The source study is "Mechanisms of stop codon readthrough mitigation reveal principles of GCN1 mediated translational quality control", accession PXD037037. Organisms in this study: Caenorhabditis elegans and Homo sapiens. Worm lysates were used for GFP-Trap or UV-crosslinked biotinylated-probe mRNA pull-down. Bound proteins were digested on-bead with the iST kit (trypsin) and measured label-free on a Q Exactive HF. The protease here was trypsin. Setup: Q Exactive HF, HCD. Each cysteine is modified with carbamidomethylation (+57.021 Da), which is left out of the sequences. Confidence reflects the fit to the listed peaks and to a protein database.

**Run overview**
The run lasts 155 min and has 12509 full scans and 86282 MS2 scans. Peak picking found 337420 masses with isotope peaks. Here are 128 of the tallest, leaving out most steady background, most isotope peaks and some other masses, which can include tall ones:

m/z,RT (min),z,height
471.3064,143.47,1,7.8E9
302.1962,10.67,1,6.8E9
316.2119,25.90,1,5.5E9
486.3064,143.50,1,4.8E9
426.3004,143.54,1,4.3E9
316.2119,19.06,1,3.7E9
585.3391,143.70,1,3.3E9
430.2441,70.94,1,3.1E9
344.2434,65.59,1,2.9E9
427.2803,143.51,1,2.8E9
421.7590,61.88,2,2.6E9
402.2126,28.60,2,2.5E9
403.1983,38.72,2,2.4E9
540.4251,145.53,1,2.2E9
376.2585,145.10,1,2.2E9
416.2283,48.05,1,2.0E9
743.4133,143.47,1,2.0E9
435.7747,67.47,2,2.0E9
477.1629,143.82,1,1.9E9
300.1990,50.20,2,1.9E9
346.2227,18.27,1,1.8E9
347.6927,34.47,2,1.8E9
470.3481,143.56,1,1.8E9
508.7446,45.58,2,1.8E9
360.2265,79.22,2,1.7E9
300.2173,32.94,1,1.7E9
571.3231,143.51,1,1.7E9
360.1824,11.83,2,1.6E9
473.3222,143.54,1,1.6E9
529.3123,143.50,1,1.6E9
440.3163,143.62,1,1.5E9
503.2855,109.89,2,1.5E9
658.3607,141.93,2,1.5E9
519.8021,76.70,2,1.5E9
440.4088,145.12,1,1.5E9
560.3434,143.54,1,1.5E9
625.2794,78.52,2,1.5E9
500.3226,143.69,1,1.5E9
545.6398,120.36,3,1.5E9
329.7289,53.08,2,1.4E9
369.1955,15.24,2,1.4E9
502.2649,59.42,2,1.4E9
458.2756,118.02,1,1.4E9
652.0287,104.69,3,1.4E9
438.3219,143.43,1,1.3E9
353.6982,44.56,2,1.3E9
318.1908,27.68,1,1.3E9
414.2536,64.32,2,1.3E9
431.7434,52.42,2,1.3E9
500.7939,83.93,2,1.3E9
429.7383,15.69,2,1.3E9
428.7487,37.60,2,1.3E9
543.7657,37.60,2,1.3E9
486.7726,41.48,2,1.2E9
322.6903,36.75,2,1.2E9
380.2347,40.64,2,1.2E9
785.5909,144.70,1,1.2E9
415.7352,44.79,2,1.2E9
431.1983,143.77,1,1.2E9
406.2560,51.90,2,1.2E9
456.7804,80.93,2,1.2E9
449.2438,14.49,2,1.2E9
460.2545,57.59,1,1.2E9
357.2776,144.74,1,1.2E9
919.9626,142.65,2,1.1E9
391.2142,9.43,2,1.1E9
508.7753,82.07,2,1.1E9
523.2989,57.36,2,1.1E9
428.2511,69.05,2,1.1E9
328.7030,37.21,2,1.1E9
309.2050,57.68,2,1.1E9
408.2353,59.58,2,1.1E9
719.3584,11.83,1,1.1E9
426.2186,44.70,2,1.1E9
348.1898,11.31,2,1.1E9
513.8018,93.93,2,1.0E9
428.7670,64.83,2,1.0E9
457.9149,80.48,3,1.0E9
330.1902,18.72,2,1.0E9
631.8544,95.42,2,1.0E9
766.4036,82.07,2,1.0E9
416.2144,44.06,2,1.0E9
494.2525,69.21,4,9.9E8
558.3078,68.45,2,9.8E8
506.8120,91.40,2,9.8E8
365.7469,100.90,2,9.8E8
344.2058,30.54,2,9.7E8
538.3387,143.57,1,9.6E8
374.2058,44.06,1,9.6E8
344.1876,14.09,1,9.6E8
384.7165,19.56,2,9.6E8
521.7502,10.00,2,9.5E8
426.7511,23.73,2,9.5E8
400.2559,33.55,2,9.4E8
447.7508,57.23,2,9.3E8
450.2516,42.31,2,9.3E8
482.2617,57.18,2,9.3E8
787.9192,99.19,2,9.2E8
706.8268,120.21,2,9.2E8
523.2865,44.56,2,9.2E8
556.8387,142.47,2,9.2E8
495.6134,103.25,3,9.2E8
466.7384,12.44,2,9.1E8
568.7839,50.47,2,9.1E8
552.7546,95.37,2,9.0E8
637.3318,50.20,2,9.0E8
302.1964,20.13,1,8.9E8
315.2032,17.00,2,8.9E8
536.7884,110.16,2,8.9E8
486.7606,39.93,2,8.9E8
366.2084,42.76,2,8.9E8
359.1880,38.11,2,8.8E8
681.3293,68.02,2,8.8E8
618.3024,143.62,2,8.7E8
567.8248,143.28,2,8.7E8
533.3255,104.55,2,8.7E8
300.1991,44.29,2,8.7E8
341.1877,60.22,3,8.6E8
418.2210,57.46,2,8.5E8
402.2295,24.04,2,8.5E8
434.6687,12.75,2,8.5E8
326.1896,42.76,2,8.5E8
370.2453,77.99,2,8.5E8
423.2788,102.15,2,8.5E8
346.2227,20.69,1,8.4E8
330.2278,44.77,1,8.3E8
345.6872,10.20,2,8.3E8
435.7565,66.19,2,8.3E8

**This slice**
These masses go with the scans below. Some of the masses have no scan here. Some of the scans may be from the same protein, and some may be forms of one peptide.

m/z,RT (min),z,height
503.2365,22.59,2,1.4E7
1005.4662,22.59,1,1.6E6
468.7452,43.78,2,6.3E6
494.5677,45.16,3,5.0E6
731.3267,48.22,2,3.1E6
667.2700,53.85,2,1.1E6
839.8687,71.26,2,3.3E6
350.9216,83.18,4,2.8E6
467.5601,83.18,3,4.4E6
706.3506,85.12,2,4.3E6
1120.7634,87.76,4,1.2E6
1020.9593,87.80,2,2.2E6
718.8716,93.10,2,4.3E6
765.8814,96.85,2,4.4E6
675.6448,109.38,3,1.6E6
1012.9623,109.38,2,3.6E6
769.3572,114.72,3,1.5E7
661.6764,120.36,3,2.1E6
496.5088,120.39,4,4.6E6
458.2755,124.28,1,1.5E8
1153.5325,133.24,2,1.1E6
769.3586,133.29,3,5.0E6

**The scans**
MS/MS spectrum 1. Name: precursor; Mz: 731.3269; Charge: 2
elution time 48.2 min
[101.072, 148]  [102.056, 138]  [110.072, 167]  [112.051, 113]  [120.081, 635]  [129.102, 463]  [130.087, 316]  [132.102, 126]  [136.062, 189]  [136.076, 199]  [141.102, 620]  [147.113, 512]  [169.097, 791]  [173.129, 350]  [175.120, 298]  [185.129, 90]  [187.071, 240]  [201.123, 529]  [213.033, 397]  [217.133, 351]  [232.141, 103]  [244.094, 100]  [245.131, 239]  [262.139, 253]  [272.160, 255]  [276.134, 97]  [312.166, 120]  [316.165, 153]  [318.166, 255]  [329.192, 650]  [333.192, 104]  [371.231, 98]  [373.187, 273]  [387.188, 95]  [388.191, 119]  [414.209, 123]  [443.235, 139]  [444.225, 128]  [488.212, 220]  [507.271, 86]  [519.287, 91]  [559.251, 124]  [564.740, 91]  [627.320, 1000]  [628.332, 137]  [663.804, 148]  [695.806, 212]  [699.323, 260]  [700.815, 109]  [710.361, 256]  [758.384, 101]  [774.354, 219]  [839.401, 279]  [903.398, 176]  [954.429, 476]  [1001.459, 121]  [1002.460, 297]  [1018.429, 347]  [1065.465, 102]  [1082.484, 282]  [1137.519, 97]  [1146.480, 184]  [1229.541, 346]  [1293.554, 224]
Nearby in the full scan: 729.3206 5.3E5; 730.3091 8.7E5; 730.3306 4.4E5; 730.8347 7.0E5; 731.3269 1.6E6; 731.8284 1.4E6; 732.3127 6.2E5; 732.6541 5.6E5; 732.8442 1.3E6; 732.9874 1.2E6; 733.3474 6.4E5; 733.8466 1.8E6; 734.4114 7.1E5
Peak labels:
mz,ion
175.120,y1 +R
232.141,y2 +G
329.192,y3 +P
443.235,y4 +N
627.320,y6 +PS
774.354,y7 +M[Oxidation]
903.398,y8 +E
1018.429,y9 +D
1146.480,y10 +Q
1293.554,y11 +F
695.806,y12^2 +P
169.097,b2 +AP
316.165,b3 +F
444.225,b4 +Q
559.251,b5 +D
312.166,y3-NH3
710.361,y7-CH4SO
839.401,y8-CH4SO
954.429,y9-CH4SO
1082.484,y10-CH4SO
564.740,y10-H2O^2
663.804,y12-CH4SO^2
141.102,a2
699.323,p-CH4SO^2
373.187,internal PFQ
488.212,internal PFQD
101.072,imm. Q
102.056,imm. E
120.081,imm. F
What it could be:
  APFQDEM[Oxidation]PSNPGR (99%)

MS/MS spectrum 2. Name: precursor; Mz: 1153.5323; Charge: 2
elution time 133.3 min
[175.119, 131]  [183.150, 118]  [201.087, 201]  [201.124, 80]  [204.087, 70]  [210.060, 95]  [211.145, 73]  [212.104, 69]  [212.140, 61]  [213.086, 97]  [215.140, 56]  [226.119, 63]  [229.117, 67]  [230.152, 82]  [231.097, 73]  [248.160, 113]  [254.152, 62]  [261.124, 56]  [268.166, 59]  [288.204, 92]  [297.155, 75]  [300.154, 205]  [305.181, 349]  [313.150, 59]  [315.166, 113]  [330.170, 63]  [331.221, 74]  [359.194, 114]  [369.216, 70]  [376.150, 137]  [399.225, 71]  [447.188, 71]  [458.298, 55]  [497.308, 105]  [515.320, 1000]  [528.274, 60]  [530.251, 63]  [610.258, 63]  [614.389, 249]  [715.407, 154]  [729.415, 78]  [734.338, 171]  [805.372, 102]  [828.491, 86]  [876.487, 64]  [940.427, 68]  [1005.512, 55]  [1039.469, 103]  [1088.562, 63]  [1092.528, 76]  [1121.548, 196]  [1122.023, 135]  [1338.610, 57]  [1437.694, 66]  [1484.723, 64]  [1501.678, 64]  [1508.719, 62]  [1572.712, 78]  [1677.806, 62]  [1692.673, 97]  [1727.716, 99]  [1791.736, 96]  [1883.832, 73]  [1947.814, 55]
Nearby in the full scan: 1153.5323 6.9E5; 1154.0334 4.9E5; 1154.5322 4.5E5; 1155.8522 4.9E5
Peak labels:
mz,ion
248.160,y2 +TK
305.181,y3 +G
515.320,y5 +PI
614.389,y6 +V
729.415,y7 +D
876.487,y8 +F
1005.512,y9 +E
1338.610,y12 +ADM[Oxidation]
1501.678,y13 +Y
1572.712,y14 +A
230.152,b2 +KT
359.194,b3 +E
734.338,b6 +PYD
805.372,b7 +A
1039.469,b9 +YA
1692.673,b14
1791.736,b15 +V
497.308,y5-H2O
1088.562,y10-CH4SO
1437.694,y13-CH4SO
1508.719,y14-CH4SO
212.140,b2-H2O
183.150,internal PI-CO
211.145,internal PI
213.086,internal TE-H2O
231.097,internal TE
261.124,internal PY
268.166,internal PIG
376.150,internal PYD
447.188,internal PYDA
What it could be:
  KTEPYDAYADM[Oxidation]EFDVPIGTK (99%)

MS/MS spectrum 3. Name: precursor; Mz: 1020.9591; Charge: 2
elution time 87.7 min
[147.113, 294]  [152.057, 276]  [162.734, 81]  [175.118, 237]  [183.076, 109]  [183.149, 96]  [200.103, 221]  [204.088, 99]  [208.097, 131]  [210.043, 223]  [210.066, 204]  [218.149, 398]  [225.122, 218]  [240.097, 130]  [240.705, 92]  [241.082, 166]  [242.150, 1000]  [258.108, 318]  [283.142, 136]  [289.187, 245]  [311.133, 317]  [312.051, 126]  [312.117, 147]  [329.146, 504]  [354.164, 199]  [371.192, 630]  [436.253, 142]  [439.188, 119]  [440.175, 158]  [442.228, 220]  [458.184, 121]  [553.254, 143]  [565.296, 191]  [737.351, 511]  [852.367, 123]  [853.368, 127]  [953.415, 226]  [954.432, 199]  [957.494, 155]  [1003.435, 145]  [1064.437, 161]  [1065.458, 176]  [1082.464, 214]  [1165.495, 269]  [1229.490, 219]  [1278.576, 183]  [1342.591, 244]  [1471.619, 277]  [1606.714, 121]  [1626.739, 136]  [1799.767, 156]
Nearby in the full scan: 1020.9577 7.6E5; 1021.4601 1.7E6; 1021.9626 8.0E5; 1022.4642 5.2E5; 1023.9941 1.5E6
Peak labels:
mz,ion
147.113,y1 +K
218.149,y2 +A
289.187,y3 +A
436.253,y4 +F
565.296,y5 +E
737.351,y7 +GD
852.367,y8 +D
953.415,y9 +T
1082.464,y10 +E
1229.490,y11 +M[Oxidation]
1342.591,y12 +L
1471.619,y13 +E
1799.767,y16 +EAQ
242.150,b2 +LQ
371.192,b3 +E
442.228,b4 +A
1064.437,y10-H2O
1165.495,y11-CH4SO
1278.576,y12-CH4SO
1606.714,y15-CH4SO
225.122,b2-NH3
354.164,b3-NH3
553.254,b5-NH3
200.103,internal AQ
240.097,internal QE-H2O
258.108,internal QE
311.133,internal QEA-H2O
329.146,internal QEA
458.184,internal EAQE
853.368,y8+i
What it could be:
  LQEAQELM[Oxidation]ETDGDEFAAK (99%)

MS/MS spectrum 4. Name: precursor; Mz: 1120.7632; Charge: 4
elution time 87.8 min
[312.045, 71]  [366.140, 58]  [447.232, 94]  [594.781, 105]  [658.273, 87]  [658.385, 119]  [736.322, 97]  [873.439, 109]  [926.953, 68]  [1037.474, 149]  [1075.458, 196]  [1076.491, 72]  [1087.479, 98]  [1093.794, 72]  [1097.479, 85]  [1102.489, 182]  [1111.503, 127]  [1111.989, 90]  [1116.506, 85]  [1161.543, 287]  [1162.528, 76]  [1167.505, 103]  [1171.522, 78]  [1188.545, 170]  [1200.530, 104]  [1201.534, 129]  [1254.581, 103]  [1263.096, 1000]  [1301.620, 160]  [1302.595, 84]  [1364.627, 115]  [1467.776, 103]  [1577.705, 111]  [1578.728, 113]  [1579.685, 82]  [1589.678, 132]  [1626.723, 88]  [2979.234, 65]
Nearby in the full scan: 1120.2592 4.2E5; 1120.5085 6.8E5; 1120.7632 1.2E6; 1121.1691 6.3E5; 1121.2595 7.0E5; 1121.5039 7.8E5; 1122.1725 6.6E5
Peak labels:
mz,ion
447.232,y3 +HYK
736.322,y6 +SSD
1037.474,y9 +GMI
1200.530,y10 +Y
1097.479,y29^3
1075.458,b10
1188.545,b11 +I
594.781,b11^2
1301.620,b12 +I
1171.522,b11-NH3
1162.528,b22-NH3^2
1201.534,y10+i
What it could be:
  TTTVRDDDGNIISQSQTISHGNPHETDTEQYGMISSDHYK via the M+2 peak (55%)
  something else (45%)

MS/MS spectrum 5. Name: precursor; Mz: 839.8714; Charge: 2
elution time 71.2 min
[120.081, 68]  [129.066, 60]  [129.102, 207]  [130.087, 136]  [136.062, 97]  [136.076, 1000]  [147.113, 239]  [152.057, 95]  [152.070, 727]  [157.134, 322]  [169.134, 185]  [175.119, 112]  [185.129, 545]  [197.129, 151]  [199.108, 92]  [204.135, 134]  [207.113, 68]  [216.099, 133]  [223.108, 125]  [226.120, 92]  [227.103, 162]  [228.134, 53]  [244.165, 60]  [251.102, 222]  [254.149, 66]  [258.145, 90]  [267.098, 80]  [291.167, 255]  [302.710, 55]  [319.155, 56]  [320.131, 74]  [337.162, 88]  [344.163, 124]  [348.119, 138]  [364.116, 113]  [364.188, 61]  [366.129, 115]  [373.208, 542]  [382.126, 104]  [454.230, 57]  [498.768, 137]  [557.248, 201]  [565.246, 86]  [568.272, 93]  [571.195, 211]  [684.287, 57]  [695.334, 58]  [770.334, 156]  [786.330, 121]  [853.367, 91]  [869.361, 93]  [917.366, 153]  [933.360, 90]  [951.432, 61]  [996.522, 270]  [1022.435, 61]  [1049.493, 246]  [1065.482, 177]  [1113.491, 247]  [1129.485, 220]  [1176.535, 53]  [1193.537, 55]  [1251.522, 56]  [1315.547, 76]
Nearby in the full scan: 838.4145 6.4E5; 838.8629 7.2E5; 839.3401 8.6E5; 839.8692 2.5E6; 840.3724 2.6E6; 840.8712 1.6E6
Peak labels:
mz,ion
147.113,y1 +K
204.135,y2 +G
291.167,y3 +S
454.230,y4 +Y
568.272,y5 +N
770.334,y7 +SD
933.360,y8 +M[Dioxidation]
1129.485,y10 +PV
565.246,y10^2
185.129,b2 +LA
129.102,y1-H2O
130.087,y1-NH3
157.134,a2
348.119,internal YSD-H2O
366.129,internal YSD
136.076,imm. Y
What it could be:
  LAYSDPVM[Dioxidation]SDNYSGK (90%)

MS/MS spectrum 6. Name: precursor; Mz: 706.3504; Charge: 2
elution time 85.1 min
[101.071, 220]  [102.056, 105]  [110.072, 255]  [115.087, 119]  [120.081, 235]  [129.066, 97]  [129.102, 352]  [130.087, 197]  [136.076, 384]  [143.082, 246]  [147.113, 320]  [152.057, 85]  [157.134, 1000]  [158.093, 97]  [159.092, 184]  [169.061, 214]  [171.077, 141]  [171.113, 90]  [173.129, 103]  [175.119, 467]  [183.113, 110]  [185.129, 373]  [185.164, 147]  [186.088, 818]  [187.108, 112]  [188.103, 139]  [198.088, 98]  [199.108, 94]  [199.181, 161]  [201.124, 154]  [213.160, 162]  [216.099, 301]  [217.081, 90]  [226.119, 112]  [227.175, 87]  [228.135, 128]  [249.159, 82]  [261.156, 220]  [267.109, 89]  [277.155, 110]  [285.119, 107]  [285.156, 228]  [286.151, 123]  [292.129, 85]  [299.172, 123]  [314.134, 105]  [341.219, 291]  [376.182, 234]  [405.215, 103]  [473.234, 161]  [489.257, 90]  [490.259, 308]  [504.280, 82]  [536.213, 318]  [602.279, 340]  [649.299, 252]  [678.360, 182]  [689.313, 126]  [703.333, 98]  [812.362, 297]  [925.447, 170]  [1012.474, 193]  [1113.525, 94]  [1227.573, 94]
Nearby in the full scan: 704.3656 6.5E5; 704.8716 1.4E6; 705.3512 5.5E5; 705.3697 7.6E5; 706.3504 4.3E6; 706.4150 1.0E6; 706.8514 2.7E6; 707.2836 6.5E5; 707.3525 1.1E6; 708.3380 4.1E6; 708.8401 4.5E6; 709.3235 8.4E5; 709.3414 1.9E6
Peak labels:
mz,ion
147.113,y1 +K
261.156,y2 +N
376.182,y3 +D
536.213,y4 +C
649.299,y5 +L
812.362,y6 +Y
925.447,y7 +L
1012.474,y8 +S
1113.525,y9 +T
1227.573,y10 +N
185.129,b2 +AI
299.172,b3 +N
129.102,y1-H2O
130.087,y1-NH3
157.134,a2
136.076,imm. Y
What it could be:
  AINTSLYLCDNK (99%)

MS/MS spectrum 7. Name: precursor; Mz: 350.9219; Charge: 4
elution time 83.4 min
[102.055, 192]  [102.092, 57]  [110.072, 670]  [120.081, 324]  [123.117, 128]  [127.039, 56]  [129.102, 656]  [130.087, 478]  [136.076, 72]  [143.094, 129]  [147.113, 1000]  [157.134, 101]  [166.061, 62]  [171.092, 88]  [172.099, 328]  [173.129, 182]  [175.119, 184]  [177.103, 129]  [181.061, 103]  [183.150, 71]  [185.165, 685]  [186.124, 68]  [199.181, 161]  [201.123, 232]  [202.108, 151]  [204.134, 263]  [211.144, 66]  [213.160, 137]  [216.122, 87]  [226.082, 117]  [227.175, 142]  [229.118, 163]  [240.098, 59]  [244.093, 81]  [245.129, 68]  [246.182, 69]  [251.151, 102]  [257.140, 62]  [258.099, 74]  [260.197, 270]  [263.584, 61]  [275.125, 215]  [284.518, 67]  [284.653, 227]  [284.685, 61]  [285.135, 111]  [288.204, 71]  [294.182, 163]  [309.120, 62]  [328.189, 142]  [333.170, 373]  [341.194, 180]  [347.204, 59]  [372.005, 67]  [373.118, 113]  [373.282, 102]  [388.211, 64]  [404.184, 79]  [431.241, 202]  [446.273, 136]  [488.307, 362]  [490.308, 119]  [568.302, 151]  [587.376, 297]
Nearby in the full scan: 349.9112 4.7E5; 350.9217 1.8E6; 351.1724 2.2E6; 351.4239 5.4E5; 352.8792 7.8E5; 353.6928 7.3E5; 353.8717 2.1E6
Peak labels:
mz,ion
147.113,y1 +K
294.182,y2 +F
431.241,y3 +H
216.122,y3^2
568.302,y4 +H
284.653,y4^2
341.194,y5^2 +I
244.093,b2 +EN
129.102,y1-H2O
130.087,y1-NH3
226.082,b2-H2O
373.118,b3-H2O
102.055,a1
388.211,internal IHH
110.072,imm. H
120.081,imm. F
What it could be:
  ENM[Oxidation]ESLIHHFK (99%)

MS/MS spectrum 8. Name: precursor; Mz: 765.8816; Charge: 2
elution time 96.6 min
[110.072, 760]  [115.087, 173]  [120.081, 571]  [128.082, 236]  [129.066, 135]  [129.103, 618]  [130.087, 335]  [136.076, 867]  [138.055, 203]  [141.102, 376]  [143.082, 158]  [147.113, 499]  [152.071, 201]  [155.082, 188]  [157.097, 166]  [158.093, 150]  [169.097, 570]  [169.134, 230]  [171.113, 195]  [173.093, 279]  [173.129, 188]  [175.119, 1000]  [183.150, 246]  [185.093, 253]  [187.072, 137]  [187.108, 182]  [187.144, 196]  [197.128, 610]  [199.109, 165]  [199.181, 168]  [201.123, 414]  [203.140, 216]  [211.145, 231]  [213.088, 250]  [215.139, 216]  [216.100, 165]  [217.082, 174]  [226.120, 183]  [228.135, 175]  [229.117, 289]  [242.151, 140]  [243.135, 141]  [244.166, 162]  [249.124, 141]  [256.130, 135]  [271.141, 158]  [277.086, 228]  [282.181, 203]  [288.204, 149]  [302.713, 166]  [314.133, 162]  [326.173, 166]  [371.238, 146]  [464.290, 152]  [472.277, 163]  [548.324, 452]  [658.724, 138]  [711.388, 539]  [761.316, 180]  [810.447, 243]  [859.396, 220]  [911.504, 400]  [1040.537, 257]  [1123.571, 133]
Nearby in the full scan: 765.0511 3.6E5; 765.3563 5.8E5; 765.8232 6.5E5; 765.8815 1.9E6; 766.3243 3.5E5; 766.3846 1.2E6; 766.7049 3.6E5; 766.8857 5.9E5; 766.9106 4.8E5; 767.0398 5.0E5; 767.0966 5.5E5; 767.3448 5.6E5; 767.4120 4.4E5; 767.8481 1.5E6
Peak labels:
mz,ion
175.119,y1 +R
288.204,y2 +I
548.324,y4 +PY
711.388,y5 +Y
810.447,y6 +V
911.504,y7 +T
1040.537,y8 +E
215.139,b2 +LT
158.093,y1-NH3
197.128,b2-H2O
326.173,b3-H2O
187.144,a2
136.076,imm. Y
What it could be:
  LTEM[Oxidation]ETVYPYIR (99%)

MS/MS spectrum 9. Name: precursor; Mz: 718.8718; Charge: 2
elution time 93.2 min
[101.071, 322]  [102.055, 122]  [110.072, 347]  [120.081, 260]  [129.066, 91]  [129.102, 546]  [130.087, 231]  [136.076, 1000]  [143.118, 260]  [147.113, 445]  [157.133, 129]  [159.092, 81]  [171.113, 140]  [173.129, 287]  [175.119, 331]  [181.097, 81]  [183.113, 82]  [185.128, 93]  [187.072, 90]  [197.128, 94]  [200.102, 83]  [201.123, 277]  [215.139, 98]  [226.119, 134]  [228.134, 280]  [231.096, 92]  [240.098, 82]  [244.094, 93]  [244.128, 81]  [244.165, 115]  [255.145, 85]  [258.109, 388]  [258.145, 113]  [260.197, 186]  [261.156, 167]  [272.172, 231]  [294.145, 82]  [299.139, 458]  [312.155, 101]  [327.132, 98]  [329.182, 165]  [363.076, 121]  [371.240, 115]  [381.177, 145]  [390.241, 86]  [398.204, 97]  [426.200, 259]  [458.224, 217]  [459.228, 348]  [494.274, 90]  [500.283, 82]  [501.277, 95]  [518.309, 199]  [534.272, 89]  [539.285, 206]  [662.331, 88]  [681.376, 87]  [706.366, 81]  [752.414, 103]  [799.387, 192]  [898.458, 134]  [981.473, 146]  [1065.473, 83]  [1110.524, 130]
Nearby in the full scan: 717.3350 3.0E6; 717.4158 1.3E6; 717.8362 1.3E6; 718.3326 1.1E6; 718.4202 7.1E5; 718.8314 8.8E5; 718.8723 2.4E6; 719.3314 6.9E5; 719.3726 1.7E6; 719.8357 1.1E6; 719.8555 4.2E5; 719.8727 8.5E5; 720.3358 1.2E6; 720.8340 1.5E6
Peak labels:
mz,ion
147.113,y1 +K
261.156,y2 +N
534.272,y4 +CL
662.331,y5 +Q
799.387,y6 +H
898.458,y7 +V
312.155,b3 +[Gln->pyro-Glu]-QSL
426.200,b4 +N
539.285,b5 +I
129.102,y1-H2O
130.087,y1-NH3
244.128,y2-NH3
294.145,b3-H2O
398.204,a4
101.071,imm. Q
110.072,imm. H
What it could be:
  [Gln->pyro-Glu]-QSLNIVHQCLNK (99%)

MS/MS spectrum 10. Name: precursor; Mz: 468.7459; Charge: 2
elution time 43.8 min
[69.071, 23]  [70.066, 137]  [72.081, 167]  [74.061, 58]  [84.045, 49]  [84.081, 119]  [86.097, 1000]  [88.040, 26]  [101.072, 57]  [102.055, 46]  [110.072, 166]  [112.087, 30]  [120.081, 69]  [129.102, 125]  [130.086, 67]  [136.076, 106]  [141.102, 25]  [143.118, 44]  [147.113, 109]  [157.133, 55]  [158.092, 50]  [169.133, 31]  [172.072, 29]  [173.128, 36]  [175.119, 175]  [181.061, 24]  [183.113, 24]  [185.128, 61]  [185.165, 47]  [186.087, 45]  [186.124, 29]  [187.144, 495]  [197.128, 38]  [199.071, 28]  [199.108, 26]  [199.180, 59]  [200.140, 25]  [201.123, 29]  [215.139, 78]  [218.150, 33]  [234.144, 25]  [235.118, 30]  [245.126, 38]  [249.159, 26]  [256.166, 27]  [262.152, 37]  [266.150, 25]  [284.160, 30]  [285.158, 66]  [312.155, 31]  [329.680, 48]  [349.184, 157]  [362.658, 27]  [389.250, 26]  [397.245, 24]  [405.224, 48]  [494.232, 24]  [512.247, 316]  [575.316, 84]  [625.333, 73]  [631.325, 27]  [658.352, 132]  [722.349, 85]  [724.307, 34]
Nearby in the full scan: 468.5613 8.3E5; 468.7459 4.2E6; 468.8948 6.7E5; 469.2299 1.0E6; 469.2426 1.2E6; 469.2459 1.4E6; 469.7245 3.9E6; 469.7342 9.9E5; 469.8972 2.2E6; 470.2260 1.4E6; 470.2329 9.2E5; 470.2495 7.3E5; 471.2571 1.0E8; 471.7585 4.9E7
Peak labels:
mz,ion
175.119,y1 +R
389.250,y3 +LT
575.316,y5 +GE
722.349,y6 +M[Oxidation]
215.139,b2 +TL
158.092,y1-NH3
658.352,y6-CH4SO
197.128,b2-H2O
74.061,a1
187.144,a2
84.045,imm. E-H2O
86.097,imm. L/I
102.055,imm. E
112.087,imm. R-NH3
What it could be:
  TLM[Oxidation]GELTR (95%)

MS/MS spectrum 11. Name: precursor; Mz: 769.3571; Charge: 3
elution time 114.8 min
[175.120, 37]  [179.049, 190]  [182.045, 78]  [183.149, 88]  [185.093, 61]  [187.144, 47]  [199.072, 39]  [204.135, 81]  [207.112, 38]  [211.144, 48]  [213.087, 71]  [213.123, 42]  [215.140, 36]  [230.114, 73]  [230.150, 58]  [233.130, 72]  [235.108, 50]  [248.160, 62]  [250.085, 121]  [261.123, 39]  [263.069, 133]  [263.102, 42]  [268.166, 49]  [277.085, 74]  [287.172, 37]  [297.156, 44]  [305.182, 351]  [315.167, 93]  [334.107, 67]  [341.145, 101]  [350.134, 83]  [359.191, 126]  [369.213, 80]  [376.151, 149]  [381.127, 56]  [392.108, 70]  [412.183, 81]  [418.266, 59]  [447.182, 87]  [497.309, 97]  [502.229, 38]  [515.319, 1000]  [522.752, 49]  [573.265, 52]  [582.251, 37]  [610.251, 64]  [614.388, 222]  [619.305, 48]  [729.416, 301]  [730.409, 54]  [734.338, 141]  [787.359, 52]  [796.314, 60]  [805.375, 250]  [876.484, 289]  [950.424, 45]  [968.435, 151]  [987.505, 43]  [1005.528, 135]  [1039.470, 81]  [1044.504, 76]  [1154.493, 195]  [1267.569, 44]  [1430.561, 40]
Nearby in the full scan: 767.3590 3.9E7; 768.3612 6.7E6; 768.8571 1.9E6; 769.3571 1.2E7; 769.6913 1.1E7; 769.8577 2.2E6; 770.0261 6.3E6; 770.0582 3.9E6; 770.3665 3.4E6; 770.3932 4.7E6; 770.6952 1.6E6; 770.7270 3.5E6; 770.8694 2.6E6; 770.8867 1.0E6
The same neutral mass as scan 2, in a different charge state, but 19 min earlier. The peaks in common include scan 2's b9, y2, y3, y5, y6, y7, y8 and y9.
Peak labels:
mz,ion
248.160,y2 +TK
305.182,y3 +G
418.266,y4 +I
515.319,y5 +P
614.388,y6 +V
729.416,y7 +D
876.484,y8 +F
1005.528,y9 +E
1267.569,y11 +DM[Oxidation]
230.150,b2 +KT
359.191,b3 +E
619.305,b5 +PY
734.338,b6 +D
805.375,b7 +A
968.435,b8 +Y
1039.470,b9 +A
1154.493,b10 +D
1430.561,b12 +M[Oxidation]E
287.172,y3-H2O
497.309,y5-H2O
987.505,y9-H2O
213.123,b2-NH3
787.359,b7-H2O
950.424,b8-H2O
183.149,internal PI-CO
207.112,internal AY-CO
211.144,internal PI
233.130,internal PY-CO
235.108,internal AY
261.123,internal PY
263.069,internal DM[Oxidation]
263.102,internal FD
268.166,internal PIG
277.085,internal M[Oxidation]E
334.107,internal ADM[Oxidation]
350.134,internal YDA
369.213,internal PIGT
376.151,internal PYD
610.251,internal PYDAY
What it could be:
  KTEPYDAYADM[Oxidation]EFDVPIGTK (99%)

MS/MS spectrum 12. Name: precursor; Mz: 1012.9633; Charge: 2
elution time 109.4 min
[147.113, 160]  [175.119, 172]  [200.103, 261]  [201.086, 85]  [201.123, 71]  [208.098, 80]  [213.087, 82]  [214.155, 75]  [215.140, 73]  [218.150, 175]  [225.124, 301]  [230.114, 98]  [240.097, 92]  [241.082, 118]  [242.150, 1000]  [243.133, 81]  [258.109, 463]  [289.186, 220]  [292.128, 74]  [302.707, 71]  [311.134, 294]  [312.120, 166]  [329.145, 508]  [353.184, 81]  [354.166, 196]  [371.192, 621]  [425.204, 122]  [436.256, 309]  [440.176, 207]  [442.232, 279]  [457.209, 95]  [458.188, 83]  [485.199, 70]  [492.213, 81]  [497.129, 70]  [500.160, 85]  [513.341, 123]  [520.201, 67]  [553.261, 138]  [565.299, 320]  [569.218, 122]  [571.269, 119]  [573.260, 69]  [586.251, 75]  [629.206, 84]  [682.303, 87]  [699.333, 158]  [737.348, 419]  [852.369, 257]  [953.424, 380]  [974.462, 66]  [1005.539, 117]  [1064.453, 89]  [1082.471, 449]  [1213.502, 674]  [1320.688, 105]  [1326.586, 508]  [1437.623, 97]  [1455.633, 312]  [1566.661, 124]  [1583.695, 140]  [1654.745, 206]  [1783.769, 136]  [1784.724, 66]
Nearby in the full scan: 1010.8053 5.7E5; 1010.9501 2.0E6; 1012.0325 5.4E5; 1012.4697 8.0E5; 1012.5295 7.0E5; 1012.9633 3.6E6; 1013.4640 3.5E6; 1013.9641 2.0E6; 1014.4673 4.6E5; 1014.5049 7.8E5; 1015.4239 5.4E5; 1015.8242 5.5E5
Compared with scan 3, this peptide measures about 15.99 Da lighter. Recurring here: scan 3's y2, y3, y4, y5, y7, y8, y9 and y10. Shifted by that mass: that scan's y11 to 1213.502, y12 to 1326.586, y13 to 1455.633, y16 to 1783.769.
Peak labels:
mz,ion
147.113,y1 +K
218.150,y2 +A
289.186,y3 +A
436.256,y4 +F
565.299,y5 +E
737.348,y7 +GD
852.369,y8 +D
953.424,y9 +T
1082.471,y10 +E
1213.502,y11 +M
1326.586,y12 +L
1455.633,y13 +E
1583.695,y14 +Q
1654.745,y15 +A
1783.769,y16 +E
242.150,b2 +LQ
371.192,b3 +E
442.232,b4 +A
699.333,b6 +QE
201.123,y2-NH3
1064.453,y10-H2O
1437.623,y13-H2O
1566.661,y14-NH3
225.124,b2-NH3
353.184,b3-H2O
354.166,b3-NH3
425.204,b4-NH3
553.261,b5-NH3
682.303,b6-NH3
214.155,a2
200.103,internal AQ
201.086,internal EA
215.140,internal EL-CO
230.114,internal QE-CO
240.097,internal QE-H2O
243.133,internal EL
258.109,internal QE
311.134,internal QEA-H2O
329.145,internal QEA
458.188,internal EAQE
What it could be:
  LQEAQELMETDGDEFAAK (99%)

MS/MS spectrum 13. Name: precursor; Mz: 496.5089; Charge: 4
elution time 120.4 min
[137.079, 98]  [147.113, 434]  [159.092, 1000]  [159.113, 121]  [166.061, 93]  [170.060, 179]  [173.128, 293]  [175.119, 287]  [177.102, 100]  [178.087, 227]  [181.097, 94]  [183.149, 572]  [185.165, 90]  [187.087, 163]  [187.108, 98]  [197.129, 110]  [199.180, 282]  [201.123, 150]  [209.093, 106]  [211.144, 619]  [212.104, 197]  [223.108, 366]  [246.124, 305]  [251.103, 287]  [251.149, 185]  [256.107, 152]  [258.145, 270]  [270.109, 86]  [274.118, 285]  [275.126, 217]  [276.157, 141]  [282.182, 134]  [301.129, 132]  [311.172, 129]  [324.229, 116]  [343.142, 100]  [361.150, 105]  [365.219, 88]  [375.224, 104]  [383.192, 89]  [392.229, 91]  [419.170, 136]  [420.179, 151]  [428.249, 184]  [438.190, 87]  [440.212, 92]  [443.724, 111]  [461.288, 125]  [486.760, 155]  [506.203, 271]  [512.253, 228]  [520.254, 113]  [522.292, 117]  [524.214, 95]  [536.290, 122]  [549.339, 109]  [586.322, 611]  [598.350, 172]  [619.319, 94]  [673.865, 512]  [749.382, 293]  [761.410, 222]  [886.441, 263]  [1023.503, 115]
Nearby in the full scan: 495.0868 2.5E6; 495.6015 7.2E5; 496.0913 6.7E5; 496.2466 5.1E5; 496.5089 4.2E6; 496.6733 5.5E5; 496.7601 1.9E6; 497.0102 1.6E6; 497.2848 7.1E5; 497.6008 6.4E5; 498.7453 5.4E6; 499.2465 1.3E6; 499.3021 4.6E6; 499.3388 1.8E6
Peak labels:
mz,ion
147.113,y1 +K
276.157,y2 +E
375.224,y3 +V
586.322,y5 +PN
749.382,y6 +Y
886.441,y7 +H
443.724,y7^2
1023.503,y8 +H
512.253,y8^2
673.865,y11^2 +PLI
251.103,b2 +YS
524.214,b4 +WS
258.145,y2-H2O
419.170,b3-H2O
506.203,b4-H2O
223.108,a2
173.128,internal SI-CO
183.149,internal IP-CO
201.123,internal SI
211.144,internal IP
212.104,internal PN
246.124,internal SW-CO
251.149,internal IH
256.107,internal SW-H2O
274.118,internal SW
275.126,internal HH
301.129,internal HY
311.172,internal PNV
324.229,internal IPL
343.142,internal SWS-H2O
361.150,internal SWS
438.190,internal HHY
440.212,internal PNVE
461.288,internal PLIH
598.350,internal PLIHH
761.410,internal PLIHHY
159.092,imm. W
What it could be:
  YSWSIPLIHHYPNVEK (99%)

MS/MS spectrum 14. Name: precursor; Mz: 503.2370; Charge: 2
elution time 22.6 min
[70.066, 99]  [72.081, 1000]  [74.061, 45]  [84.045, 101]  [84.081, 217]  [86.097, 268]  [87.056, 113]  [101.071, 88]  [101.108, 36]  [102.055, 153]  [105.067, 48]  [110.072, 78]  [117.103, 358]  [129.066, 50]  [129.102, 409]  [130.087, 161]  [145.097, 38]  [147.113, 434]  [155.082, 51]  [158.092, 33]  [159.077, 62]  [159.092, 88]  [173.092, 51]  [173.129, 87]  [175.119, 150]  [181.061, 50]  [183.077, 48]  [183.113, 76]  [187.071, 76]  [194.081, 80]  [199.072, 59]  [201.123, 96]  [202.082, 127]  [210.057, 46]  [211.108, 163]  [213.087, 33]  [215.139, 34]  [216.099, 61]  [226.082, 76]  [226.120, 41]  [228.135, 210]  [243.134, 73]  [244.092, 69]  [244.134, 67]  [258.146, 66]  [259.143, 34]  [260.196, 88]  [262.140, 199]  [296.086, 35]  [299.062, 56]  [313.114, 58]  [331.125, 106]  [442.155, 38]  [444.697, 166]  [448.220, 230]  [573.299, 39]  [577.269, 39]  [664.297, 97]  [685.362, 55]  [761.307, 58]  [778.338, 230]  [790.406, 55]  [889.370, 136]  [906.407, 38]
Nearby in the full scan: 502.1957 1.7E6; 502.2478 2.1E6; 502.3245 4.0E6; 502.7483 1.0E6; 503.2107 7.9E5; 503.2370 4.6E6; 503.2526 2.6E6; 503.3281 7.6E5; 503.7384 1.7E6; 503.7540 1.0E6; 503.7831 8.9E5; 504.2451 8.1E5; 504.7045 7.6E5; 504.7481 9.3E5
Peak labels:
mz,ion
147.113,y1 +K
262.140,y2 +D
448.220,y3 +W
577.269,y4 +E
664.297,y5 +S
778.338,y6 +N
906.407,y7 +Q
228.135,b2 +VQ
129.102,y1-H2O
130.087,y1-NH3
761.307,y6-NH3
889.370,y7-NH3
444.697,y7-H2O^2
211.108,b2-NH3
202.082,internal NS
313.114,internal NSE-H2O
331.125,internal NSE
72.081,imm. V
84.045,imm. E-H2O
84.081,imm. K-NH3
87.056,imm. N
101.071,imm. Q
101.108,imm. K
102.055,imm. E
159.092,imm. W
What it could be:
  VQNSEWDK (99%)

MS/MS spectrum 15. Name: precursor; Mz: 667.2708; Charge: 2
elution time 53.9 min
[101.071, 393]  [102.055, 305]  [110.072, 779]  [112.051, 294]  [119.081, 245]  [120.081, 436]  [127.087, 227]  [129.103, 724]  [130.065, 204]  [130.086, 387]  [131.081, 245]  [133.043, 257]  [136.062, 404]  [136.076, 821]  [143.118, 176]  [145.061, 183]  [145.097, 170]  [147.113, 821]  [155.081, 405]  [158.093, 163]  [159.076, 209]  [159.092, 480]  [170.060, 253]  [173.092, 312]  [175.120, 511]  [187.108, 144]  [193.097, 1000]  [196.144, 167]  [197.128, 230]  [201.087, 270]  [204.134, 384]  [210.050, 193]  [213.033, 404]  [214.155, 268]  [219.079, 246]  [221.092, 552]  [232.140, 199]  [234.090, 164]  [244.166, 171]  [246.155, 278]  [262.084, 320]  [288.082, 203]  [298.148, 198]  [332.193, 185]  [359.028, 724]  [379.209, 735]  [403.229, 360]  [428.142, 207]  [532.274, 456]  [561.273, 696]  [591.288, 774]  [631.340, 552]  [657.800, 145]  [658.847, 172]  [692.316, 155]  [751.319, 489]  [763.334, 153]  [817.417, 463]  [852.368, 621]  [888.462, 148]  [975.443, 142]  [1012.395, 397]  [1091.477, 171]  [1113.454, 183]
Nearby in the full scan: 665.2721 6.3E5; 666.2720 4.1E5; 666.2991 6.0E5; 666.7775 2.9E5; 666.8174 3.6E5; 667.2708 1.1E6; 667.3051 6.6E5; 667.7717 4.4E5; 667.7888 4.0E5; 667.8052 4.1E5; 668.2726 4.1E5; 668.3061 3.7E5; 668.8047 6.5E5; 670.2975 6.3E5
Peak labels:
mz,ion
175.120,y1 +R
379.209,y3 +GF
591.288,y5 +PD
751.319,y6 +C
852.368,y7 +T
1012.395,y8 +C
1113.454,y9 +T
221.092,b2 +GY
158.093,y1-NH3
193.097,a2
120.081,imm. F
133.043,imm. C(cam)
136.076,imm. Y
What it could be:
  GYTCTCPDGFR (99%)

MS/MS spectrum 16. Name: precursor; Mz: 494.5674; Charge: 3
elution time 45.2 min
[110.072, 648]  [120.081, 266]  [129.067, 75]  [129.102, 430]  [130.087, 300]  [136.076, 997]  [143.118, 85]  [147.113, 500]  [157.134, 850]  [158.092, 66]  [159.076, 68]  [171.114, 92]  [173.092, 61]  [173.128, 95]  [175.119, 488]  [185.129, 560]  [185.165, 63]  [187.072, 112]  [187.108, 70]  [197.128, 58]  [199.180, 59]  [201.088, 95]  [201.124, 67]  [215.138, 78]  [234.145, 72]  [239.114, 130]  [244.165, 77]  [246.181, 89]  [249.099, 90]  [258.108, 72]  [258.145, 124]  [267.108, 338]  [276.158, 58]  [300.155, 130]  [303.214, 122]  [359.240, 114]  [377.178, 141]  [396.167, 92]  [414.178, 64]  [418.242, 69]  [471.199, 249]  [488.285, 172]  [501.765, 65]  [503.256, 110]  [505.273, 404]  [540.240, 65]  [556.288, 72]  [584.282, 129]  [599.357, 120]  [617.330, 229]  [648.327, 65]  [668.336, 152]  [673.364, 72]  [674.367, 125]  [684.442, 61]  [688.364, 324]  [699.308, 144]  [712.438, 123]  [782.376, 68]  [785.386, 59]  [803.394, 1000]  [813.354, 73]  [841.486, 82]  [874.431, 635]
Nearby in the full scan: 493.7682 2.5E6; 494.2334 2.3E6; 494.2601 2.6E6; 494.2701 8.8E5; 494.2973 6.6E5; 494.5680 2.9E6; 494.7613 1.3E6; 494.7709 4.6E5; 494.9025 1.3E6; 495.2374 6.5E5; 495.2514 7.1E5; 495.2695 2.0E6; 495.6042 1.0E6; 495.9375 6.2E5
Peak labels:
mz,ion
147.113,y1 +K
303.214,y2 +R
418.242,y3 +D
505.273,y4 +S
668.336,y5 +Y
782.376,y6 +N
267.108,b2 +HE
414.178,b3 +F
471.199,b4 +G
584.282,b5 +L
699.308,b6 +D
813.354,b7 +N
129.102,y1-H2O
130.087,y1-NH3
249.099,b2-H2O
396.167,b3-H2O
239.114,a2
556.288,a5
110.072,imm. H
120.081,imm. F
136.076,imm. Y
What it could be:
  HEFGLDNYSDRK via the M+1 peak (99%)

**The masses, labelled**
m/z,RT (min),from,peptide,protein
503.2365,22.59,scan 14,VQNSEWDK,mup-4
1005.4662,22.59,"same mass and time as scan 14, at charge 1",VQNSEWDK,mup-4
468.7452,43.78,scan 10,TLM[Oxidation]GELTR,gas-1
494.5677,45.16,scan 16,HEFGLDNYSDRK via the M+1 peak,mup-4
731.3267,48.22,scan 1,APFQDEM[Oxidation]PSNPGR,mup-4
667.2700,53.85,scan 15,GYTCTCPDGFR,mup-4
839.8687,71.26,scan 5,LAYSDPVM[Dioxidation]SDNYSGK,gas-1
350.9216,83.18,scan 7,ENM[Oxidation]ESLIHHFK,gas-1
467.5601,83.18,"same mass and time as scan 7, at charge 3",ENM[Oxidation]ESLIHHFK,gas-1
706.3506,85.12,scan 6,AINTSLYLCDNK,erfa-1
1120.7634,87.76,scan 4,TTTVRDDDGNIISQSQTISHGNPHETDTEQYGMISSDHYK via the M+2 peak (uncertain),"mup-4, if the peptide is right"
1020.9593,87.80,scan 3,LQEAQELM[Oxidation]ETDGDEFAAK,nog-1
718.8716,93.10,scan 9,[Gln->pyro-Glu]-QSLNIVHQCLNK,gas-1
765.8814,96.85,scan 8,LTEM[Oxidation]ETVYPYIR,ctg-1
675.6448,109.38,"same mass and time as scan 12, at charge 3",LQEAQELMETDGDEFAAK,nog-1
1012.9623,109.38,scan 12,LQEAQELMETDGDEFAAK,nog-1
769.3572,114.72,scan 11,KTEPYDAYADM[Oxidation]EFDVPIGTK,gas-1
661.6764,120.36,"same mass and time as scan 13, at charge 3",YSWSIPLIHHYPNVEK,acl-6
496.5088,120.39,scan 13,YSWSIPLIHHYPNVEK,acl-6
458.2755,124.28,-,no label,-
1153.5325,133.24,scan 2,KTEPYDAYADM[Oxidation]EFDVPIGTK,gas-1
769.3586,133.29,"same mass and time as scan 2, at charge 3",KTEPYDAYADM[Oxidation]EFDVPIGTK,gas-1

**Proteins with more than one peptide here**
- Scans 1, 14, 15 and 16: 4 peptides of Transmembrane matrix receptor MUP-4 (mup-4, Q21281). These scans cover residues 488-499, 1200-1212, 1391-1398 and 1643-1653 of its 2104 residues. Scan 4 may belong here too.
- Scans 2, 5, 7, 9, 10 and 11: 5 peptides of Probable NADH dehydrogenase [ubiquinone] iron-sulfur protein 2, mitochondrial (gas-1, Q93873). These scans cover residues 76-90, 191-198, 323-342, 358-369 and 392-402 of its 482 residues.